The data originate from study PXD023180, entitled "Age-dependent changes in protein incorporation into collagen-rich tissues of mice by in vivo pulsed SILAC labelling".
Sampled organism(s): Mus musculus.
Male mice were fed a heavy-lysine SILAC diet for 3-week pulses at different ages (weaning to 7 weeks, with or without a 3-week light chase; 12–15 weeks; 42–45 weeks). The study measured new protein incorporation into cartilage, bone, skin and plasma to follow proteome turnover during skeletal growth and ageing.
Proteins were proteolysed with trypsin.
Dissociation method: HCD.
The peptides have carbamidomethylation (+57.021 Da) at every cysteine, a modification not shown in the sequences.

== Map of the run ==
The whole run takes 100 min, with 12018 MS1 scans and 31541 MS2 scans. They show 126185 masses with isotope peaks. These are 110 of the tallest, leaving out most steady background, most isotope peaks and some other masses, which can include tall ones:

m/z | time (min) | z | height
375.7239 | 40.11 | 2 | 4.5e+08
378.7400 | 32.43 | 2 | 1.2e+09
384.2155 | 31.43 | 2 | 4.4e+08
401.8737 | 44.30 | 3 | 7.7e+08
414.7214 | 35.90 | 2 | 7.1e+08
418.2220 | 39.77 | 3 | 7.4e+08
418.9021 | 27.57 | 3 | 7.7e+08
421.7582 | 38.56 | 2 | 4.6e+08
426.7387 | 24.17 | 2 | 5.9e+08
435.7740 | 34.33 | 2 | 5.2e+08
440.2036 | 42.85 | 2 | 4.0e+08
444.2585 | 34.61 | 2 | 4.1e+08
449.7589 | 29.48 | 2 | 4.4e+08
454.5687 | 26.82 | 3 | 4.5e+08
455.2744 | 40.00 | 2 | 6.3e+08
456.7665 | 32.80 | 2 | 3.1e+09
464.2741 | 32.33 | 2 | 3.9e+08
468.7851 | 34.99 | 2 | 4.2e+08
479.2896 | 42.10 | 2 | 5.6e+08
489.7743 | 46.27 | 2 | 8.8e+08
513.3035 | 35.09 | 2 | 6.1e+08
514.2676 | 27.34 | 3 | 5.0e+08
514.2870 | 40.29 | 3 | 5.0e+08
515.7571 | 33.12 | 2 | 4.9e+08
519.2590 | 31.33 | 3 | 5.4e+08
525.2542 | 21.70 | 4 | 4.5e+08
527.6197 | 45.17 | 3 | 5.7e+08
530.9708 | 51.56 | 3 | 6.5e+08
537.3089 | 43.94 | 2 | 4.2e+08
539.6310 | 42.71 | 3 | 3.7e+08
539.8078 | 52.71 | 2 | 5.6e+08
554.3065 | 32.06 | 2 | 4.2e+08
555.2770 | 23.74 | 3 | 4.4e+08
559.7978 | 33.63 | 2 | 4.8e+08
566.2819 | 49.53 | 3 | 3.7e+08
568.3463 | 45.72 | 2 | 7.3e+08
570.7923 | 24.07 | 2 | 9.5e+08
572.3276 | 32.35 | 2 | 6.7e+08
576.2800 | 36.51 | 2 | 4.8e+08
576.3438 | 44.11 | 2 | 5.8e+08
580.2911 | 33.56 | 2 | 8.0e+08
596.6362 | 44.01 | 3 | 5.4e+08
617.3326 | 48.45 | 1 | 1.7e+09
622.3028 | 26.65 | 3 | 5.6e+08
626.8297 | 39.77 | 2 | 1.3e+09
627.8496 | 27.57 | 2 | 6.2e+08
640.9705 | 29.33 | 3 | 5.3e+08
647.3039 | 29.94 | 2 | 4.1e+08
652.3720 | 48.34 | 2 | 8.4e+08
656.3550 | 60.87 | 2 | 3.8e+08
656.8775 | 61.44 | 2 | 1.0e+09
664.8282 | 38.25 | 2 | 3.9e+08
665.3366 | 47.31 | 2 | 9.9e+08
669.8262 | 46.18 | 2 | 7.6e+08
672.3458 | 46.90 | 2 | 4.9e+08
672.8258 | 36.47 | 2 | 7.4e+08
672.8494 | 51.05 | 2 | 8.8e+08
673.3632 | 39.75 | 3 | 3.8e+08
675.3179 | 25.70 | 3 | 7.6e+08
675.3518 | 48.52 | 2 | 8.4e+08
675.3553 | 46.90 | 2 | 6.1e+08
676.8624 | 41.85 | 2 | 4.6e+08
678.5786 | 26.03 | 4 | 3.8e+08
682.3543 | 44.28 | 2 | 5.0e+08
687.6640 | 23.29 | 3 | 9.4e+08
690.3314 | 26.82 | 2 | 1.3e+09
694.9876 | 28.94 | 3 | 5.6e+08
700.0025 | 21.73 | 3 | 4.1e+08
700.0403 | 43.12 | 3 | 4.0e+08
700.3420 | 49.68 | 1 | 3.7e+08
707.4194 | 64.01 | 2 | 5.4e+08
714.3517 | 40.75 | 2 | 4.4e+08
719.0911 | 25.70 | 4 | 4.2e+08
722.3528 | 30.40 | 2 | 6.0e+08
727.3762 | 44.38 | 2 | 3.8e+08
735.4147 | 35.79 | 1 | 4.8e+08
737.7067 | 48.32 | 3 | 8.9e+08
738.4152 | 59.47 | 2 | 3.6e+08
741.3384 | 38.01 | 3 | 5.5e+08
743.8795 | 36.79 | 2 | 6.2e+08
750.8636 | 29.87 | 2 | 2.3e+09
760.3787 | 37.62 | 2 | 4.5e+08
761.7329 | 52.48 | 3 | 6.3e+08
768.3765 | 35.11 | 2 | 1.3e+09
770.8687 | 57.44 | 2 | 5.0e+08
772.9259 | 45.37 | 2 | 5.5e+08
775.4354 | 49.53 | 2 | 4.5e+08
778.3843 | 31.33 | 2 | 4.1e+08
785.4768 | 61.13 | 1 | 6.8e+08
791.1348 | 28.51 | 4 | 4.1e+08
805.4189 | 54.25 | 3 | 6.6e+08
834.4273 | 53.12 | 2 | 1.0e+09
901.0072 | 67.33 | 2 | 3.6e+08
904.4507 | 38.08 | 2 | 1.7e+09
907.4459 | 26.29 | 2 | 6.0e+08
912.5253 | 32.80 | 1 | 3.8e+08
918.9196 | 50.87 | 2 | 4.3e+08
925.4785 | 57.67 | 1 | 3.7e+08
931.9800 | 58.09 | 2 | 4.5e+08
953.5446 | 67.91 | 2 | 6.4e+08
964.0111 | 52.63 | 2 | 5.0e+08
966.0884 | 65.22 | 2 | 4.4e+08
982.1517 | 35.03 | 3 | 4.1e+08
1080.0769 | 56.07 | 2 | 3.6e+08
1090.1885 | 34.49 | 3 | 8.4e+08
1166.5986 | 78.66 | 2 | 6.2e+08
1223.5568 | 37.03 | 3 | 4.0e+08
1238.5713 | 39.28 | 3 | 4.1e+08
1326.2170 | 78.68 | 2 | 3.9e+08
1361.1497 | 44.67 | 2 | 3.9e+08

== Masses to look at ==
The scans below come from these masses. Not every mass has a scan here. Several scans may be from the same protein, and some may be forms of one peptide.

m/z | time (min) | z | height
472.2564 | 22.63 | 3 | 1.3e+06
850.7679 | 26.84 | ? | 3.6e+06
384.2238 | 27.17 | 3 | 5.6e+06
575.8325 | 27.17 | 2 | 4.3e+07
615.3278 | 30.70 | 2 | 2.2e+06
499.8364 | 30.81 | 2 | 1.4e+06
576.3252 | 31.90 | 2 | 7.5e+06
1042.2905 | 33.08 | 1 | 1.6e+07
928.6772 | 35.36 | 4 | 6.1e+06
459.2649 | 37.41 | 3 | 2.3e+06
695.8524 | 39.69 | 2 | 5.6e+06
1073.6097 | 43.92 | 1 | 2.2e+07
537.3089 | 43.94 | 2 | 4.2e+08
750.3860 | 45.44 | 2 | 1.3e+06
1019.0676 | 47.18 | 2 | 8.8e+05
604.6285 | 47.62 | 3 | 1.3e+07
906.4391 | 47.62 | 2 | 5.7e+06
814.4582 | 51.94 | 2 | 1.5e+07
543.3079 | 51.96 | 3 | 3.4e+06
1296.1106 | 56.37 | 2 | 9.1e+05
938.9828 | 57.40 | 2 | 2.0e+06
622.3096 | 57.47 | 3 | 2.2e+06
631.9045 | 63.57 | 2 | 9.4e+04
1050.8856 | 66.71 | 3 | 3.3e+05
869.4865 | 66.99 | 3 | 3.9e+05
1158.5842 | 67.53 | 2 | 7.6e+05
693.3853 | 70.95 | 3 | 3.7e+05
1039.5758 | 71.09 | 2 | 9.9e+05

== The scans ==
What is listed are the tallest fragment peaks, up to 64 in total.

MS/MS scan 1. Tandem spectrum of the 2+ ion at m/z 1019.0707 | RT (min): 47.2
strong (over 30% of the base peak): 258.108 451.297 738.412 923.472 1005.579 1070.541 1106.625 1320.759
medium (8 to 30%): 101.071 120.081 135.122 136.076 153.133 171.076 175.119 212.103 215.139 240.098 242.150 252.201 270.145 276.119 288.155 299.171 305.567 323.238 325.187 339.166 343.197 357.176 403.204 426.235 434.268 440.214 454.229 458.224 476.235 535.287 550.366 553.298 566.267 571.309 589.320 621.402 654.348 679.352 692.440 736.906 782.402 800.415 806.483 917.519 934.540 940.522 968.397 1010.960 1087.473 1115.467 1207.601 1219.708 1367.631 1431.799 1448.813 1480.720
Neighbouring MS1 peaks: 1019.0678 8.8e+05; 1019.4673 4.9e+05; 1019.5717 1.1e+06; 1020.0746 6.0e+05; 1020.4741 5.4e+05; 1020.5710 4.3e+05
Explained peaks:
153.13 → y_1
252.20 → y_2
323.24 → y_3
451.30 → y_4
550.37 → y_5
621.40 → y_6
692.44 → y_7
806.48 → y_8
934.54 → y_9
1005.58 → y_10
1106.63 → y_11
1219.71 → y_12
1320.76 → y_13
1448.81 → y_14
276.12 → b_3
476.24 → b_5
589.32 → b_6
135.12 → y_1-18
434.27 → y_4-17
917.52 → y_9-17
1431.80 → y_14-17
171.08 → b_2-18
258.11 → b_3-18
357.18 → b_4-18
458.22 → b_5-18
571.31 → b_6-18
800.42 → b_8-18
215.14 → internal TL
242.15 → internal LQ
270.15 → internal SVT-18
288.16 → internal SVT
299.17 → internal AVQ
325.19 → internal TLQ-18
343.20 → internal TLQ
101.07 → Q immonium
Match: TSSVTLQTITAQNAAVQAVK(+6)
How sure: 0.99

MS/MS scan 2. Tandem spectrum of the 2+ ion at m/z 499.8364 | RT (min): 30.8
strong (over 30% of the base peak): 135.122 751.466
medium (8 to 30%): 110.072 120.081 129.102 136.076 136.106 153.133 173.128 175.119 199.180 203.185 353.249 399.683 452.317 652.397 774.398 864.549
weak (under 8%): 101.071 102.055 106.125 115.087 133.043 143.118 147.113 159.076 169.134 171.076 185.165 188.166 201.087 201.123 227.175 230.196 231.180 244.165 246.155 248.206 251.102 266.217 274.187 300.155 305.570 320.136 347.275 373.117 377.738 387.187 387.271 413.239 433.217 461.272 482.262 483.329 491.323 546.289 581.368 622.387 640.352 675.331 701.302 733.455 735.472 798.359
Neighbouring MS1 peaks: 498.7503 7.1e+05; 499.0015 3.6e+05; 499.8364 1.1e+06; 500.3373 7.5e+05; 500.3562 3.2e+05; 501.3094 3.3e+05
Explained peaks:
153.13 → y_1
266.22 → y_2
353.25 → y_3
452.32 → y_4
652.40 → y_6
751.47 → y_7
864.55 → y_8
248.21 → b_2
347.28 → b_3
733.46 → b_7
135.12 → y_1-18
136.11 → y_1-17
230.20 → b_2-18
231.18 → b_2-17
491.32 → p-17^2
300.16 → internal VAE
387.19 → internal AEVS
413.24 → internal LVAE
102.06 → E immonium
Match: K(+6)LVAEVSLK(+6)
How sure: 0.99

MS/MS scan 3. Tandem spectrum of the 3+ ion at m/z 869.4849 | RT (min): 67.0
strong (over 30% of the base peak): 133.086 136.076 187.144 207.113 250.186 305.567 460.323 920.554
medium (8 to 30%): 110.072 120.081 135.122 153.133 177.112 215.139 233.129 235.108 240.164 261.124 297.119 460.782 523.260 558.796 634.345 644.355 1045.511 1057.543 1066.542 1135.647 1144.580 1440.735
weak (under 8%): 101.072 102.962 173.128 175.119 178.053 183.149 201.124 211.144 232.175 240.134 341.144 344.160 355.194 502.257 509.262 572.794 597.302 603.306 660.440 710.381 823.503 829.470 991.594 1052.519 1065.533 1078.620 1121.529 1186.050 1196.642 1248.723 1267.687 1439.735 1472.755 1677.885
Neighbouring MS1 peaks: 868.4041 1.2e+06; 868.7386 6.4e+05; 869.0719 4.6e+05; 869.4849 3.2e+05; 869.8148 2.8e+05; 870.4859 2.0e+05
Explained peaks:
153.13 → y_1
250.19 → y_2
460.32 → y_4
660.44 → y_6
823.50 → y_7
920.55 → y_8
460.78 → y_8^2
991.59 → y_9
1078.62 → y_10
1135.65 → y_11
1248.72 → y_12
215.14 → b_2
135.12 → y_1-18
232.18 → y_2-18
187.14 → a_2
173.13 → internal TV-28
183.15 → internal IP-28
201.12 → internal TV
211.14 → internal IP
233.13 → internal PY-28
261.12 → internal PY
597.30 → internal PYSDK(+6)
710.38 → internal PYSDK(+6)L
120.08 → F immonium
136.08 → Y immonium
Match: TIPYSDK(+6)LFGMVLGSAPYTVPLPK(+6)
How sure: 0.90

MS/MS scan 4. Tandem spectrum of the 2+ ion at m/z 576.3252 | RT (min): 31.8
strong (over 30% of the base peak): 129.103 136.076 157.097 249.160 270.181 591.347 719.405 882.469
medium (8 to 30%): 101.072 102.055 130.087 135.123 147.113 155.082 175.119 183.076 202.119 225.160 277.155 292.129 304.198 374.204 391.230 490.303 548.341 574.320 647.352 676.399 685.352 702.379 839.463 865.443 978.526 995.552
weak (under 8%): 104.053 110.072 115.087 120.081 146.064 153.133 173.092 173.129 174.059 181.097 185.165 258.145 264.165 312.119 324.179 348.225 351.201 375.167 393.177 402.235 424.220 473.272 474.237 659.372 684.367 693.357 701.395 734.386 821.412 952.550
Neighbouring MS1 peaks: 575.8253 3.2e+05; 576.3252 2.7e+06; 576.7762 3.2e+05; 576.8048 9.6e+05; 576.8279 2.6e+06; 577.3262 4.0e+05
Explained peaks:
147.11 → y_1
304.20 → y_2
391.23 → y_3
490.30 → y_4
591.35 → y_5
719.41 → y_6
882.47 → y_7
995.55 → y_8
157.10 → b_2
270.18 → b_3
130.09 → y_1-17
374.20 → y_3-17
473.27 → y_4-17
574.32 → y_5-17
701.40 → y_6-18
702.38 → y_6-17
351.20 → y_6-18^2
865.44 → y_7-17
978.53 → y_8-17
129.10 → a_2
249.16 → internal LY-28
277.16 → internal LY
292.13 → internal YQ
375.17 → internal YQT-18
393.18 → internal YQT
101.07 → Q immonium
136.08 → Y immonium
Match: GVLYQTVSR(cit)K
How sure: 0.90

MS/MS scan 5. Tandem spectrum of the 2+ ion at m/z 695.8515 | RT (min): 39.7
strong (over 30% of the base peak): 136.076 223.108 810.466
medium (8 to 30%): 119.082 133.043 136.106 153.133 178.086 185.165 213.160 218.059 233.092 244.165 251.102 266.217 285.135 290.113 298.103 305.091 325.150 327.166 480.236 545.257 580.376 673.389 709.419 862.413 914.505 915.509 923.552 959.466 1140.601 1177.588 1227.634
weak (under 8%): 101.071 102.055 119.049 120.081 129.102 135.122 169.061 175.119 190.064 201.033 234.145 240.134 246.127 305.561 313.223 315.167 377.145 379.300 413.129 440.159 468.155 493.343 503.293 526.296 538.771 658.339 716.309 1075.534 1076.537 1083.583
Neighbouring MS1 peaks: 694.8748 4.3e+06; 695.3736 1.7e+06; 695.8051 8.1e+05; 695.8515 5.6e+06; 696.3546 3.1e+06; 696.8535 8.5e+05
Explained peaks:
153.13 → y_1
266.22 → y_2
379.30 → y_3
493.34 → y_4
580.38 → y_5
709.42 → y_6
810.47 → y_7
923.55 → y_8
1083.58 → y_9
1140.60 → y_10
1227.63 → y_11
251.10 → b_2
468.16 → b_4
135.12 → y_1-18
136.11 → y_1-17
233.09 → b_2-18
290.11 → b_3-18
223.11 → a_2
440.16 → a_4
190.06 → internal GC-28
218.06 → internal GC
305.09 → internal SGC
315.17 → internal SNL
102.06 → E immonium
133.04 → C(cam) immonium
136.08 → Y immonium
Match: YSGCLTESNLIK(+6)
How sure: 0.99

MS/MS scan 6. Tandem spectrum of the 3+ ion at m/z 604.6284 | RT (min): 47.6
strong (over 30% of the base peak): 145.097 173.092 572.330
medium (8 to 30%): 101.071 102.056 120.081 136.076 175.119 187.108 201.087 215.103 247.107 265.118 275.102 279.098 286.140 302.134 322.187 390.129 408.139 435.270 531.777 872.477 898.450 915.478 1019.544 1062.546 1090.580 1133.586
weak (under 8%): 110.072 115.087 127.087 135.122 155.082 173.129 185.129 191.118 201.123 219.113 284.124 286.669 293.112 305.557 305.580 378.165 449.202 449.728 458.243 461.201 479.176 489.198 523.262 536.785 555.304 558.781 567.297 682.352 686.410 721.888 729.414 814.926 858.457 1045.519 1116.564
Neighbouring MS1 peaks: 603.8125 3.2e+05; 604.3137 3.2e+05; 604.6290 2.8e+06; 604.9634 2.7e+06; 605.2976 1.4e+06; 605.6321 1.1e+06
Explained peaks:
175.12 → y_1
322.19 → y_2
435.27 → y_3
572.33 → y_4
286.67 → y_4^2
729.41 → y_5
858.46 → y_6
915.48 → y_7
458.24 → y_7^2
1062.55 → y_8
531.78 → y_8^2
1133.59 → y_9
567.30 → y_9^2
173.09 → b_2
302.13 → b_3
555.30 → y_4-17
898.45 → y_7-17
449.73 → y_7-17^2
1045.52 → y_8-17
523.26 → y_8-17^2
1116.56 → y_9-17
558.78 → y_9-17^2
155.08 → b_2-18
284.12 → b_3-18
145.10 → a_2
187.11 → internal DV-28
191.12 → internal AF-28
201.09 → internal AE
215.10 → internal DV
219.11 → internal AF
265.12 → internal EY-28
275.10 → internal EY-18
279.10 → internal YD
286.14 → internal DVA
293.11 → internal EY
378.17 → internal YDV
390.13 → internal EYD-18
408.14 → internal EYD
449.20 → internal YDVA
479.18 → internal AEYD
102.06 → E immonium
110.07 → H immonium
120.08 → F immonium
136.08 → Y immonium
Match: TAEYDVAFGER(cit)HLFR
How sure: 0.90

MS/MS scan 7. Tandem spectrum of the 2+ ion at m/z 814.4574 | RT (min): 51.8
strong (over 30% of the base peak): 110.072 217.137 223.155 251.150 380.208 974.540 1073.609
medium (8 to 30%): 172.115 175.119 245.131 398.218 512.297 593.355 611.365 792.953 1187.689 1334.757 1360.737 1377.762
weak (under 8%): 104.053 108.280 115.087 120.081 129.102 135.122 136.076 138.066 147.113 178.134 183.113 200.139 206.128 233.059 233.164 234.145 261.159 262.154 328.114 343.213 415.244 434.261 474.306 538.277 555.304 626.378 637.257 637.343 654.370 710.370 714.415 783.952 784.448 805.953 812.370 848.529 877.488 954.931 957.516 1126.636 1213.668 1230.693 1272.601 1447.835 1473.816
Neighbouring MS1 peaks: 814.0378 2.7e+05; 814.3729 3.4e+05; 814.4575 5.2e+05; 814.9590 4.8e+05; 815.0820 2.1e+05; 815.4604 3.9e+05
Explained peaks:
175.12 → y_1
877.49 → y_7
974.54 → y_8
1073.61 → y_9
1230.69 → y_10
1377.76 → y_11
251.15 → b_2
398.22 → b_3
555.30 → b_4
654.37 → b_5
957.52 → y_8-17
1213.67 → y_10-17
1360.74 → y_11-17
1473.82 → y_12-17
380.21 → b_3-18
538.28 → b_4-17
637.34 → b_5-17
223.16 → a_2
626.38 → a_5
233.16 → internal LF-28
261.16 → internal LF
110.07 → H immonium
120.08 → F immonium
136.08 → Y immonium
Match: HLFR(cit)VPNYQALLR
How sure: 0.90

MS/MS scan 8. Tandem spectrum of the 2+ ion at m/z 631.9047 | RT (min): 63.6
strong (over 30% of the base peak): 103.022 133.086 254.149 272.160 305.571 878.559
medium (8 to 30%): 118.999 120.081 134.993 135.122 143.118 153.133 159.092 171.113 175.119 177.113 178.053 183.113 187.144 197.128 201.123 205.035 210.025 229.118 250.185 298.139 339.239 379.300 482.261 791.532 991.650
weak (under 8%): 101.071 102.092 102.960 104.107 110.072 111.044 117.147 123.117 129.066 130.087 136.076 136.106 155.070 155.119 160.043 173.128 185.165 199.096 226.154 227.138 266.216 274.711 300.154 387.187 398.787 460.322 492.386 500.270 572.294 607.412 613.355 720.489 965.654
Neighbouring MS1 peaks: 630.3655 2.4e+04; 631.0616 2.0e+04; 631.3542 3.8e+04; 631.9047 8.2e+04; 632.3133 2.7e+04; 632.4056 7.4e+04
Explained peaks:
153.13 → y_1
266.22 → y_2
379.30 → y_3
492.39 → y_4
607.41 → y_5
720.49 → y_6
791.53 → y_7
878.56 → y_8
991.65 → y_9
171.11 → b_2
272.16 → b_3
135.12 → y_1-18
136.11 → y_1-17
254.15 → b_3-18
143.12 → a_2
300.15 → internal ALD
387.19 → internal SALD
Match: LGTLSALDILIK(+6)
How sure: 0.99

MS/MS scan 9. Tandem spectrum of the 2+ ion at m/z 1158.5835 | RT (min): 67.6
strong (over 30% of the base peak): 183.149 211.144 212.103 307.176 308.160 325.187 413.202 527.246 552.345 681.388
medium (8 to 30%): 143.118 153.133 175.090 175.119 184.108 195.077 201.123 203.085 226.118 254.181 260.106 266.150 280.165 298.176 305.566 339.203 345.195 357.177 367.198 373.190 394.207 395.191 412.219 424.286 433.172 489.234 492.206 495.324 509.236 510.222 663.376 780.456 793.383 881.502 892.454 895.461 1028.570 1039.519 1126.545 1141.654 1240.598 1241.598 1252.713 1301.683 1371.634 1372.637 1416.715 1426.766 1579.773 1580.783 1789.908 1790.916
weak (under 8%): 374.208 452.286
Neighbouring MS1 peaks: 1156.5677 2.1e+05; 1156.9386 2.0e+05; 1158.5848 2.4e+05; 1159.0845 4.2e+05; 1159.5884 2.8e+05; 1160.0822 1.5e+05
Explained peaks:
153.13 → y_1
254.18 → y_2
424.29 → y_4
495.32 → y_5
552.35 → y_6
681.39 → y_7
780.46 → y_8
881.50 → y_9
1028.57 → y_10
1141.65 → y_11
1301.68 → y_12
1416.72 → y_13
1579.77 → y_14
1789.91 → y_16
895.46 → y_16^2
212.10 → b_2
325.19 → b_3
412.22 → b_4
527.25 → b_5
663.38 → y_7-18
195.08 → b_2-17
307.18 → b_3-18
308.16 → b_3-17
394.21 → b_4-18
395.19 → b_4-17
509.24 → b_5-18
510.22 → b_5-17
184.11 → a_2
183.15 → internal PL-28
201.12 → internal LS
211.14 → internal PL
280.17 → internal PLS-18
298.18 → internal PLS
357.18 → internal VEGA
374.21 → internal PLY
413.20 → internal PLSD
489.23 → internal DPLY
1580.78 → y_14 isotope
1790.92 → y_16 isotope
Match: NPLSDPLYDCIFTVEGAGLTK(+6)
How sure: 0.99

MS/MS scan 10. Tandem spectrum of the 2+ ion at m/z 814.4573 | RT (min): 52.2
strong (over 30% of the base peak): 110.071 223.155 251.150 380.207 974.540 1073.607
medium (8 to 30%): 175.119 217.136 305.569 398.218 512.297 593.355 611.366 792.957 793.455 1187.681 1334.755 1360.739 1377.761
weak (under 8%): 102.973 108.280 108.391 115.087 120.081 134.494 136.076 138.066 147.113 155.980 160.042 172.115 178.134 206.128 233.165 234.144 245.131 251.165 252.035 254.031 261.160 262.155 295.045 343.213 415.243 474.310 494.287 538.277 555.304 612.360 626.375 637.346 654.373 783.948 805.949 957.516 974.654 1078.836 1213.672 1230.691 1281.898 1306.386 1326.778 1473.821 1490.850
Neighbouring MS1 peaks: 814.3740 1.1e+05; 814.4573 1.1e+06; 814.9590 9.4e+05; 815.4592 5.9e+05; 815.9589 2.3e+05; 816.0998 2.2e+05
The same precursor as scan 7 and at about the same time. Shared peaks include that scan's b_3, b_4, b_5, y_1, y_8, y_9, y_10 and y_11.
Explained peaks:
175.12 → y_1
974.54 → y_8
1073.61 → y_9
1230.69 → y_10
1377.76 → y_11
1490.85 → y_12
251.15 → b_2
398.22 → b_3
555.30 → b_4
654.37 → b_5
957.52 → y_8-17
1213.67 → y_10-17
1360.74 → y_11-17
1473.82 → y_12-17
380.21 → b_3-18
538.28 → b_4-17
637.35 → b_5-17
223.16 → a_2
626.38 → a_5
805.95 → p-17^2
233.17 → internal LF-28
261.16 → internal LF
110.07 → H immonium
120.08 → F immonium
136.08 → Y immonium
Match: HLFR(cit)VPNYQALLR
How sure: 0.90

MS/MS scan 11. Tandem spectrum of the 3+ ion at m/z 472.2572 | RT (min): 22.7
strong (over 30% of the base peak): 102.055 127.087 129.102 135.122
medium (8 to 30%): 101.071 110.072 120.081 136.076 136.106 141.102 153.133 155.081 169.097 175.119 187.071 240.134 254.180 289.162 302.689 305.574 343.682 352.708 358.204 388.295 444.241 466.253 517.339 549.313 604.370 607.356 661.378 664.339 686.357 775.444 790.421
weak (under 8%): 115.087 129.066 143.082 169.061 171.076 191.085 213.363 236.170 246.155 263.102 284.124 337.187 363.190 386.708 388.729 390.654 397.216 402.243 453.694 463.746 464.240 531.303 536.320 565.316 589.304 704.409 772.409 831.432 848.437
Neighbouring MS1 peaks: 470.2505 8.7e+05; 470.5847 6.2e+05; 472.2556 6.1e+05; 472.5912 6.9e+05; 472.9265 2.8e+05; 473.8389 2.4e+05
Explained peaks:
153.13 → y_1
254.18 → y_2
388.30 → y_3
517.34 → y_4
604.37 → y_5
302.69 → y_5^2
848.44 → y_7
565.32 → y_9^2
187.07 → b_2
135.12 → y_1-18
136.11 → y_1-17
236.17 → y_2-18
358.20 → y_6-18^2
169.06 → b_2-18
402.24 → b_4-18
549.31 → b_5-18
664.34 → b_6-18
102.06 → a_1
466.25 → p-18^3
397.22 → internal K(+6)FD
120.08 → F immonium
Match: EGVK(+6)FDESEK(+6)TK(+6)
How sure: 0.99

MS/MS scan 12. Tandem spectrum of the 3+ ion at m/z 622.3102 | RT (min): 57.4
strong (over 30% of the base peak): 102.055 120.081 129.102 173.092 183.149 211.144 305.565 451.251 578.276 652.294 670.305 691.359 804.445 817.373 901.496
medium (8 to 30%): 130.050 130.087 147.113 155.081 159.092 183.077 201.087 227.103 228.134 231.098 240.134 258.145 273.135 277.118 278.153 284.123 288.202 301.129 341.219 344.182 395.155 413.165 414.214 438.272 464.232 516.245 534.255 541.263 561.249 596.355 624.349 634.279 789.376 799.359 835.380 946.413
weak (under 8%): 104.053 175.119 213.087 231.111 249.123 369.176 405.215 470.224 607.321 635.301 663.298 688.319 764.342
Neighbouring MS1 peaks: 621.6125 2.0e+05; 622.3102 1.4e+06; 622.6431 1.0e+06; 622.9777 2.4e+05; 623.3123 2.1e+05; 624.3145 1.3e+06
Explained peaks:
147.11 → y_1
278.15 → y_2
464.23 → y_3
578.28 → y_4
691.36 → y_5
804.45 → y_6
901.50 → y_7
451.25 → y_7^2
201.09 → b_2
688.32 → b_6
835.38 → b_7
129.10 → y_1-18
130.09 → y_1-17
561.25 → y_4-17
183.08 → b_2-18
284.12 → b_3-18
413.17 → b_4-18
541.26 → b_5-18
670.31 → b_6-18
817.37 → b_7-18
946.41 → b_8-18
102.06 → a_1
173.09 → a_2
183.15 → internal PL-28
211.14 → internal PL
213.09 → internal TE-18
227.10 → internal EP
228.13 → internal LN
231.10 → internal TE
240.13 → internal EK-18
249.12 → internal EF-28
258.15 → internal EK
273.14 → internal NW-28
277.12 → internal EF
301.13 → internal NW
341.22 → internal LLN
405.22 → internal KEF
414.21 → internal LNW
438.27 → internal PLLN
534.26 → internal EKEF
624.35 → internal PLLNW
104.05 → M immonium
120.08 → F immonium
159.09 → W immonium
Match: EATEKEFEPLLNWMK
How sure: 0.99

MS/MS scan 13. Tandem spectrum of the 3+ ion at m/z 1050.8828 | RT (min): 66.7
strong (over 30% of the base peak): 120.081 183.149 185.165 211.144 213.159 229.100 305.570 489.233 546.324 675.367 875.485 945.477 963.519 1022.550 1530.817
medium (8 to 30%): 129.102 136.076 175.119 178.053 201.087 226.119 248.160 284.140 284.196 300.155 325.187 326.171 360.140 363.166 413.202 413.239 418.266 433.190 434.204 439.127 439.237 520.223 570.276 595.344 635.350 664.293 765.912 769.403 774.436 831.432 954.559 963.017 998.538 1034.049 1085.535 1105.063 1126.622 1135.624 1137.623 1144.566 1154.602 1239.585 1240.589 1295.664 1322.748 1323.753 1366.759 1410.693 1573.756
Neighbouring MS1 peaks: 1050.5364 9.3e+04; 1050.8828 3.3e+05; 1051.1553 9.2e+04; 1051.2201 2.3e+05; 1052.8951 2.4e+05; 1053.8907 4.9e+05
Explained peaks:
248.16 → y_2
418.27 → y_4
546.32 → y_6
675.37 → y_7
774.44 → y_8
875.49 → y_9
1022.55 → y_10
1135.62 → y_11
1295.66 → y_12
1410.69 → y_13
1573.76 → y_14
213.16 → b_2
284.20 → b_3
413.24 → b_4
954.56 → b_9
1366.76 → b_13
129.10 → y_1-18
185.17 → a_2
300.16 → internal VAE
325.19 → internal NPL
326.17 → internal DPL
413.20 → internal PLSD
439.13 → internal YDC
489.23 → internal DPLY
120.08 → F immonium
136.08 → Y immonium
Match: LVAEVSLKNPLSDPLYDCIFTVEGAGLTK as its M+1 isotope
How sure: 0.75

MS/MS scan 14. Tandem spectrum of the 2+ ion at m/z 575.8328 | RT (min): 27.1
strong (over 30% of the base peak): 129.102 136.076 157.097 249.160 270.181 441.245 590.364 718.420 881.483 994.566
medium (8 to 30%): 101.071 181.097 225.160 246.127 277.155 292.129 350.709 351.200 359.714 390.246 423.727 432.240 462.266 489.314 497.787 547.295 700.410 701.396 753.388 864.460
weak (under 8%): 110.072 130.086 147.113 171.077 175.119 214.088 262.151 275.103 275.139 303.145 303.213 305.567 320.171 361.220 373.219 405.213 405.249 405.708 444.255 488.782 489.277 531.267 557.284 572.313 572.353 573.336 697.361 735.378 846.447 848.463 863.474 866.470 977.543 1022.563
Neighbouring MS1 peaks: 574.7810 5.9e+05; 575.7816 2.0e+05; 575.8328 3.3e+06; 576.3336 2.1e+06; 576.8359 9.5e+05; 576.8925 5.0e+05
Compared with scan 4, the neutral mass is about 0.98 Da lighter. The peaks in common include that scan's b_2, b_3 and y_1. Shifted by that mass: that scan's y_2 to 303.21, y_3 to 390.25, y_4 to 489.31, y_5 to 590.36, y_6 to 718.42.
Explained peaks:
147.11 → y_1
303.21 → y_2
390.25 → y_3
489.31 → y_4
590.36 → y_5
718.42 → y_6
359.71 → y_6^2
881.48 → y_7
441.25 → y_7^2
994.57 → y_8
497.79 → y_8^2
157.10 → b_2
270.18 → b_3
130.09 → y_1-17
373.22 → y_3-17
572.35 → y_5-18
573.34 → y_5-17
700.41 → y_6-18
701.40 → y_6-17
350.71 → y_6-18^2
351.20 → y_6-17^2
863.47 → y_7-18
864.46 → y_7-17
432.24 → y_7-18^2
977.54 → y_8-17
488.78 → y_8-18^2
489.28 → y_8-17^2
129.10 → a_2
249.16 → internal LY-28
277.16 → internal LY
292.13 → internal YQ
405.21 → internal LYQ
444.26 → internal TVSR
101.07 → Q immonium
136.08 → Y immonium
Match: GVLYQTVSRK
How sure: 0.99

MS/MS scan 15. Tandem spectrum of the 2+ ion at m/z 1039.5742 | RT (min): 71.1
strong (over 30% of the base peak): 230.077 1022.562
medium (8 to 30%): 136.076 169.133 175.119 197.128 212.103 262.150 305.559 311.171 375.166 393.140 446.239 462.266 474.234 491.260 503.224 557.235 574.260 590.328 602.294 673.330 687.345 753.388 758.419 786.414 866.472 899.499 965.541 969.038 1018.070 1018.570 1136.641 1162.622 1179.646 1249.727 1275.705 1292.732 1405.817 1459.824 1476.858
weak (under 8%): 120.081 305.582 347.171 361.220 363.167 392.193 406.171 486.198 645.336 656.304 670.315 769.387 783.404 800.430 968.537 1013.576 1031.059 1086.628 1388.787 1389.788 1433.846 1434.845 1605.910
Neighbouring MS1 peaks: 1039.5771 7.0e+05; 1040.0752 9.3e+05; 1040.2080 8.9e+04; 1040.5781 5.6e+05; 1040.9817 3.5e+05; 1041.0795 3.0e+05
Explained peaks:
175.12 → y_1
262.15 → y_2
361.22 → y_3
462.27 → y_4
590.33 → y_5
753.39 → y_6
866.47 → y_7
965.54 → y_8
1022.56 → y_9
1179.65 → y_10
1292.73 → y_11
1405.82 → y_12
1476.86 → y_13
197.13 → b_2
311.17 → b_3
474.23 → b_4
602.29 → b_5
673.33 → b_6
786.41 → b_7
899.50 → b_8
1162.62 → y_10-17
1275.71 → y_11-17
1388.79 → y_12-17
1459.82 → y_13-17
656.30 → b_6-17
769.39 → b_7-17
800.43 → b_14-17^2
169.13 → a_2
446.24 → a_4
645.34 → a_6
758.42 → a_7
1031.06 → p-17^2
212.10 → internal PN
363.17 → internal YQA
375.17 → internal PNY
406.17 → internal NYQ
503.22 → internal PNYQ
574.26 → internal PNYQA
687.35 → internal PNYQAL
136.08 → Y immonium
1389.79 → y_12-17 isotope
Match: VPNYQALLR(cit)GVLYQTVSR
How sure: 0.90

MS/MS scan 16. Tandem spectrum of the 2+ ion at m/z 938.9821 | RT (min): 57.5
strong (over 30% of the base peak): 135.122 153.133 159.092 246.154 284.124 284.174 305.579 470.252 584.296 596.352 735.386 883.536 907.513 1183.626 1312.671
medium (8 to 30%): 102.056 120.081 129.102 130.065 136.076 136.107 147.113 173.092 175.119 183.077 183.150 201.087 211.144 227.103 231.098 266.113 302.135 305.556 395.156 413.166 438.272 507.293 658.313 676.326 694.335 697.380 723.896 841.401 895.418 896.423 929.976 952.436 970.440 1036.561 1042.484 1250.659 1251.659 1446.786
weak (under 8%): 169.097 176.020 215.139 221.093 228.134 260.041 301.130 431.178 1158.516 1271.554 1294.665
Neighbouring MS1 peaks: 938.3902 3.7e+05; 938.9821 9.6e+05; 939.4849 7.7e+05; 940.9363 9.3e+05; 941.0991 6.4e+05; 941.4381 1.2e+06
Explained peaks:
153.13 → y_1
284.17 → y_2
470.25 → y_3
584.30 → y_4
697.38 → y_5
907.51 → y_7
1036.56 → y_8
1183.63 → y_9
1312.67 → y_10
1446.79 → y_11
723.90 → y_11^2
201.09 → b_2
302.14 → b_3
431.18 → b_4
694.34 → b_6
841.40 → b_7
970.44 → b_8
135.12 → y_1-18
136.11 → y_1-17
1294.67 → y_10-18
183.08 → b_2-18
284.12 → b_3-18
413.17 → b_4-18
676.33 → b_6-18
952.44 → b_8-18
102.06 → a_1
173.09 → a_2
929.98 → p-18^2
183.15 → internal PL-28
211.14 → internal PL
227.10 → internal EP
228.13 → internal LN
231.10 → internal TE
301.13 → internal NW
438.27 → internal PLLN
120.08 → F immonium
159.09 → W immonium
Match: EATEK(+6)EFEPLLNWMK(+6)
How sure: 0.99

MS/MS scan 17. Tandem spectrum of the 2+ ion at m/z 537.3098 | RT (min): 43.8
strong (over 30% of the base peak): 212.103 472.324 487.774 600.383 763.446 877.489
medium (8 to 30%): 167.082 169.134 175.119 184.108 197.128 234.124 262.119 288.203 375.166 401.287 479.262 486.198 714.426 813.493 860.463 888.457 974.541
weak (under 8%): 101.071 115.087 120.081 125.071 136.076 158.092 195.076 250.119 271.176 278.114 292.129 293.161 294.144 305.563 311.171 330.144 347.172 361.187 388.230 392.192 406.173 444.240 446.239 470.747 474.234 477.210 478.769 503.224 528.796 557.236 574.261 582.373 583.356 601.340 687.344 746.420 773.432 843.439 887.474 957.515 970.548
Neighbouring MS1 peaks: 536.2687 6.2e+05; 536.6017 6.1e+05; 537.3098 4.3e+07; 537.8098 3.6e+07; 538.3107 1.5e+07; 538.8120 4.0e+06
Relative to scan 7, this peptide measures about 554.30 Da lighter. Shared peaks include that scan's y_1, y_7 and y_8.
Explained peaks:
175.12 → y_1
288.20 → y_2
401.29 → y_3
472.32 → y_4
600.38 → y_5
763.45 → y_6
877.49 → y_7
974.54 → y_8
487.77 → y_8^2
197.13 → b_2
311.17 → b_3
474.23 → b_4
158.09 → y_1-17
271.18 → y_2-17
583.36 → y_5-17
746.42 → y_6-17
860.46 → y_7-17
957.52 → y_8-17
479.26 → y_8-17^2
293.16 → b_3-18
294.14 → b_3-17
169.13 → a_2
446.24 → a_4
528.80 → p-17^2
184.11 → internal PN-28
212.10 → internal PN
250.12 → internal NY-28
278.11 → internal NY
292.13 → internal YQ
375.17 → internal PNY
406.17 → internal NYQ
477.21 → internal NYQA
503.22 → internal PNYQ
574.26 → internal PNYQA
687.34 → internal PNYQAL
101.07 → Q immonium
136.08 → Y immonium
Match: VPNYQALLR
How sure: 0.99
Probable second peptide in the scan: NFVINVVNR, charge 2, m/z 537.81; its peaks: b_2 262.12, b_3 361.19, y_3 388.23, y_5 601.34, y_6 714.43, y_7 813.49

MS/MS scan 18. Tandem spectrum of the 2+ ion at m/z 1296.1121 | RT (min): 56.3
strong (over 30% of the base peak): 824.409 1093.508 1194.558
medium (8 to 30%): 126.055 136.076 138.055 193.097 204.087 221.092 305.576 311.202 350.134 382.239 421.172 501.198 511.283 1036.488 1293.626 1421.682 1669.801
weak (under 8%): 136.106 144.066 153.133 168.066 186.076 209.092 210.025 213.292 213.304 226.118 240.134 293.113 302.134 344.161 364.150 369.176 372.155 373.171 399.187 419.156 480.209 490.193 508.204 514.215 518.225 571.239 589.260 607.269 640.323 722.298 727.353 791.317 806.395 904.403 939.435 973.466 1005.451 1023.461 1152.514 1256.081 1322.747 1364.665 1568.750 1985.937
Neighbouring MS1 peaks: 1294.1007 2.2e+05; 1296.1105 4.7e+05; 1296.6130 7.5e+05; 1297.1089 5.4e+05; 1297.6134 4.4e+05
Explained peaks:
153.13 → y_1
311.20 → y_3
382.24 → y_4
511.28 → y_5
640.32 → y_6
727.35 → y_7
824.41 → y_8
939.44 → y_9
1036.49 → y_10
1093.51 → y_11
1194.56 → y_12
1293.63 → y_13
1364.67 → y_14
1421.68 → y_15
1568.75 → y_16
1669.80 → y_17
221.09 → b_2
350.13 → b_3
421.17 → b_4
508.20 → b_5
607.27 → b_6
722.30 → b_7
1023.46 → b_10
136.11 → y_1-17
806.40 → y_8-18
490.19 → b_5-18
589.26 → b_6-18
791.32 → b_8-18
904.40 → b_9-18
1005.45 → b_10-18
1152.51 → b_11-18
193.10 → a_2
480.21 → a_5
293.11 → internal YE
302.13 → internal SVD
364.15 → internal YEA
373.17 → internal ASVD
514.22 → internal PSEEA
571.24 → internal PSEEAG
136.08 → Y immonium
Match: GYEASVDSLTFGAVTGPDPSEEAGTK(+6)
How sure: 0.99

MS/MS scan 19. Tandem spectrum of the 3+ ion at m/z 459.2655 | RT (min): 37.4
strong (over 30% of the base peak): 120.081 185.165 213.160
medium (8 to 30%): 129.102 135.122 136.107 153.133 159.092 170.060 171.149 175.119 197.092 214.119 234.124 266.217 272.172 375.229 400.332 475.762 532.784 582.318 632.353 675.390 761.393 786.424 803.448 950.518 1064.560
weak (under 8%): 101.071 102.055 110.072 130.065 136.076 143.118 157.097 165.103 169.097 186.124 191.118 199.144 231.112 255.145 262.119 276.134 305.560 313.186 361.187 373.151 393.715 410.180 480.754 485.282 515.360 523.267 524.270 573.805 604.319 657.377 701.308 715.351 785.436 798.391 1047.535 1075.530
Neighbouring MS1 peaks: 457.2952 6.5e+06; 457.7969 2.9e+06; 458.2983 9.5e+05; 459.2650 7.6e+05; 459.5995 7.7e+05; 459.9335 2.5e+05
Explained peaks:
153.13 → y_1
266.22 → y_2
400.33 → y_3
515.36 → y_4
675.39 → y_5
803.45 → y_6
950.52 → y_7
475.76 → y_7^2
1064.56 → y_8
532.78 → y_8^2
582.32 → y_9^2
213.16 → b_2
135.12 → y_1-18
136.11 → y_1-17
657.38 → y_5-18
785.44 → y_6-18
786.42 → y_6-17
393.72 → y_6-17^2
1047.54 → y_8-17
524.27 → y_8-17^2
573.81 → y_9-17^2
185.17 → a_2
171.15 → internal VV-28
186.12 → internal VN-28
199.14 → internal VV
214.12 → internal VN
234.12 → internal NF-28
262.12 → internal NF
276.13 → internal FQ
313.19 → internal VVN
361.19 → internal VNF
410.18 → internal CDK(+6)
523.27 → internal CDK(+6)L
101.07 → Q immonium
120.08 → F immonium
Match: LVVNFQCDK(+6)LK(+6)
How sure: 0.99

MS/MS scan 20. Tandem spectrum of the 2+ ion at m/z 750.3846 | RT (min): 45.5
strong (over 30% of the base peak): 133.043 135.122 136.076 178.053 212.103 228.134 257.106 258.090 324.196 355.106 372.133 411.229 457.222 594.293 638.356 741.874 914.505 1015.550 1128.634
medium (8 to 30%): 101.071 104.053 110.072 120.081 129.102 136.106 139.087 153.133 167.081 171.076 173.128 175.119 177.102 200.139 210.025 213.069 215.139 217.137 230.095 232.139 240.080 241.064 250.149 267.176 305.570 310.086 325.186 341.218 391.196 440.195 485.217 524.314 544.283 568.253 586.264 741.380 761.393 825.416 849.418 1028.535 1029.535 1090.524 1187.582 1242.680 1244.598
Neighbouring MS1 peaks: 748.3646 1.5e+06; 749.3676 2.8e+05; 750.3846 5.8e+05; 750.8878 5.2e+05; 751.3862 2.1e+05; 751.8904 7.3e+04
Explained peaks:
153.13 → y_1
267.18 → y_2
324.20 → y_3
411.23 → y_4
524.31 → y_5
638.36 → y_6
914.51 → y_8
1015.55 → y_9
1128.63 → y_10
1242.68 → y_11
258.09 → b_2
372.13 → b_3
485.22 → b_4
586.26 → b_5
135.12 → y_1-18
136.11 → y_1-17
250.15 → y_2-17
240.08 → b_2-18
355.11 → b_3-17
568.25 → b_5-18
133.04 → a_1
230.10 → a_2
457.22 → a_4
741.38 → p-18^2
741.87 → p-17^2
200.14 → internal NL-28
212.10 → internal PN
215.14 → internal LT
228.13 → internal NL
325.19 → internal PNL
341.22 → internal LNL
391.20 → internal YLN
136.08 → Y immonium
Match: CPNLTYLNLSGNK(+6)
How sure: 0.99

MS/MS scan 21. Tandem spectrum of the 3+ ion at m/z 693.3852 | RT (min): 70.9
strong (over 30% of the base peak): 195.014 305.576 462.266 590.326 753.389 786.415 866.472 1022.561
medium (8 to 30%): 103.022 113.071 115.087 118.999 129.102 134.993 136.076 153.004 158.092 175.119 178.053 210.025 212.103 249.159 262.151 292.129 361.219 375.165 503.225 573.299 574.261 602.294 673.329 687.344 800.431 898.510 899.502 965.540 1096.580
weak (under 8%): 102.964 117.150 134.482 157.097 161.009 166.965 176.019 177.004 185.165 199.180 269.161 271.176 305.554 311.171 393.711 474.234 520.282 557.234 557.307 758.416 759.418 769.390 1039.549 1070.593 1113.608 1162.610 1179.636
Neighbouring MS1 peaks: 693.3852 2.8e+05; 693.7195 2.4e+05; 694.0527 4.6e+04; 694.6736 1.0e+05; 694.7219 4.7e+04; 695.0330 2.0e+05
The same neutral mass as scan 15, in a different charge state and at about the same time. The peaks in common include that scan's y_3, y_4, y_5, y_6, y_7, y_8, y_9 and y_10.
Explained peaks:
175.12 → y_1
262.15 → y_2
361.22 → y_3
462.27 → y_4
590.33 → y_5
753.39 → y_6
866.47 → y_7
965.54 → y_8
1022.56 → y_9
1179.64 → y_10
311.17 → b_3
474.23 → b_4
602.29 → b_5
673.33 → b_6
786.42 → b_7
899.50 → b_8
1113.61 → b_10
557.31 → b_10^2
158.09 → y_1-17
573.30 → y_5-17
1162.61 → y_10-17
769.39 → b_7-17
1039.55 → b_9-17
520.28 → b_9-17^2
1096.58 → b_10-17
800.43 → b_14-17^2
758.42 → a_7
129.10 → internal GV-28
157.10 → internal GV
212.10 → internal PN
271.18 → internal LR(cit)
292.13 → internal YQ
375.17 → internal PNY
503.23 → internal PNYQ
574.26 → internal PNYQA
687.34 → internal PNYQAL
136.08 → Y immonium
Match: VPNYQALLR(cit)GVLYQTVSR
How sure: 0.99

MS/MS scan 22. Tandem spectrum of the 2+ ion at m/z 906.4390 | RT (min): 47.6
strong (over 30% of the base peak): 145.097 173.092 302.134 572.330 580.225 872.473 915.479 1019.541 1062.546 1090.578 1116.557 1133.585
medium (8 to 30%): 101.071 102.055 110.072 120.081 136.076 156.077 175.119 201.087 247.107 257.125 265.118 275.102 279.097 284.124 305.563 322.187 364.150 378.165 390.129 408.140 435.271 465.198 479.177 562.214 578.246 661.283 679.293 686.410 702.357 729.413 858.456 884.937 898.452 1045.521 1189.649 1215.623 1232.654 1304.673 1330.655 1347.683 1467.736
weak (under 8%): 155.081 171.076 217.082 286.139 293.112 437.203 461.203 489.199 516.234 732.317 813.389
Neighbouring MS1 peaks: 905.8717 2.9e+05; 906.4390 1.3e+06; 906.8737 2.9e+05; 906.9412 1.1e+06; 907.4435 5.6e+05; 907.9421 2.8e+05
Same neutral mass as scan 6, in a different charge state and at about the same time. Recurring here: scan 6's y_2, y_3, y_4, y_5, y_6, y_7, y_8 and y_9.
Explained peaks:
175.12 → y_1
322.19 → y_2
435.27 → y_3
572.33 → y_4
729.41 → y_5
858.46 → y_6
915.48 → y_7
1062.55 → y_8
1133.59 → y_9
1232.65 → y_10
1347.68 → y_11
173.09 → b_2
302.13 → b_3
465.20 → b_4
580.23 → b_5
679.29 → b_6
898.45 → y_7-17
1045.52 → y_8-17
1116.56 → y_9-17
1215.62 → y_10-17
1330.66 → y_11-17
155.08 → b_2-18
284.12 → b_3-18
562.21 → b_5-18
661.28 → b_6-18
732.32 → b_7-18
145.10 → a_2
437.20 → a_4
201.09 → internal AE
265.12 → internal EY-28
275.10 → internal EY-18
279.10 → internal YD
286.14 → internal DVA
293.11 → internal EY
364.15 → internal AEY
378.17 → internal YDV
390.13 → internal EYD-18
408.14 → internal EYD
479.18 → internal AEYD
102.06 → E immonium
110.07 → H immonium
120.08 → F immonium
136.08 → Y immonium
Match: TAEYDVAFGER(cit)HLFR
How sure: 0.90

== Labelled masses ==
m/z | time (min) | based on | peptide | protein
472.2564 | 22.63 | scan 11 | EGVK(+6)FDESEK(+6)TK(+6) | Hsp90b1
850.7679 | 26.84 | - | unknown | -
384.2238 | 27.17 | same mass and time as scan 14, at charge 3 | GVLYQTVSRK | Col6a1
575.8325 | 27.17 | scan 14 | GVLYQTVSRK | Col6a1
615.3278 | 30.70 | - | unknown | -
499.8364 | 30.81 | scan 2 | K(+6)LVAEVSLK(+6) | Tgm2
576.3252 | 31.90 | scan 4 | GVLYQTVSR(cit)K | Col6a1
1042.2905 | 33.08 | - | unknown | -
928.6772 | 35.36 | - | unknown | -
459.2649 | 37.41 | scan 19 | LVVNFQCDK(+6)LK(+6) | Tgm2
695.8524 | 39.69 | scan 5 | YSGCLTESNLIK(+6) | Tgm2
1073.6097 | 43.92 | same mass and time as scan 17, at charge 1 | VPNYQALLR | Col6a1
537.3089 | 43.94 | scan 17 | VPNYQALLR | Col6a1
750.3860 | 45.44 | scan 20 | CPNLTYLNLSGNK(+6) | Anp32e
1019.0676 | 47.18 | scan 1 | TSSVTLQTITAQNAAVQAVK(+6) | Immt
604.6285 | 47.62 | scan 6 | TAEYDVAFGER(cit)HLFR | Col6a1
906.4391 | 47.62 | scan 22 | TAEYDVAFGER(cit)HLFR | Col6a1
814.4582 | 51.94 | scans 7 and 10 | HLFR(cit)VPNYQALLR | Col6a1
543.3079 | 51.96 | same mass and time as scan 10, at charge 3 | HLFR(cit)VPNYQALLR | Col6a1
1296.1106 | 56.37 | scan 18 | GYEASVDSLTFGAVTGPDPSEEAGTK(+6) | Tgm2
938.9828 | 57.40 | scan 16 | EATEK(+6)EFEPLLNWMK(+6) | Hsp90b1
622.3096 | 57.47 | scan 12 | EATEKEFEPLLNWMK | Hsp90b1
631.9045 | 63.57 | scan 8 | LGTLSALDILIK(+6) | Cand1
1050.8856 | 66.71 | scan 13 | LVAEVSLKNPLSDPLYDCIFTVEGAGLTK as its M+1 isotope (uncertain) | Tgm2, if the peptide is right
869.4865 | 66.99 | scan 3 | TIPYSDK(+6)LFGMVLGSAPYTVPLPK(+6) | Immt
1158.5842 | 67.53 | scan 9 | NPLSDPLYDCIFTVEGAGLTK(+6) | Tgm2
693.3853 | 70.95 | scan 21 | VPNYQALLR(cit)GVLYQTVSR | Col6a1
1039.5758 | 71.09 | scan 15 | VPNYQALLR(cit)GVLYQTVSR | Col6a1

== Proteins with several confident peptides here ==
- Scans 1 and 3: 2 peptides of MICOS complex subunit Mic60 (Immt, Q8CAQ8). These scans cover residues 78-101 and 230-249 of its 757 residues.
- Scans 2, 5, 9, 18 and 19: 5 peptides of Protein-glutamine gamma-glutamyltransferase 2 (Tgm2, P21981). These scans cover residues 49-74, 550-561, 601-630 and 663-673 of its 686 residues. Scan 13 may belong here too.
- Scans 4, 6, 7, 10, 14, 15, 17, 21 and 22: 5 peptides of Collagen alpha-1(VI) chain (Col6a1, Q04857). These scans cover residues 988-1021 of its 1025 residues.
- Scans 11, 12 and 16: 2 peptides of Endoplasmin (Hsp90b1, P08113). These scans cover residues 594-605 and 609-623 of its 802 residues.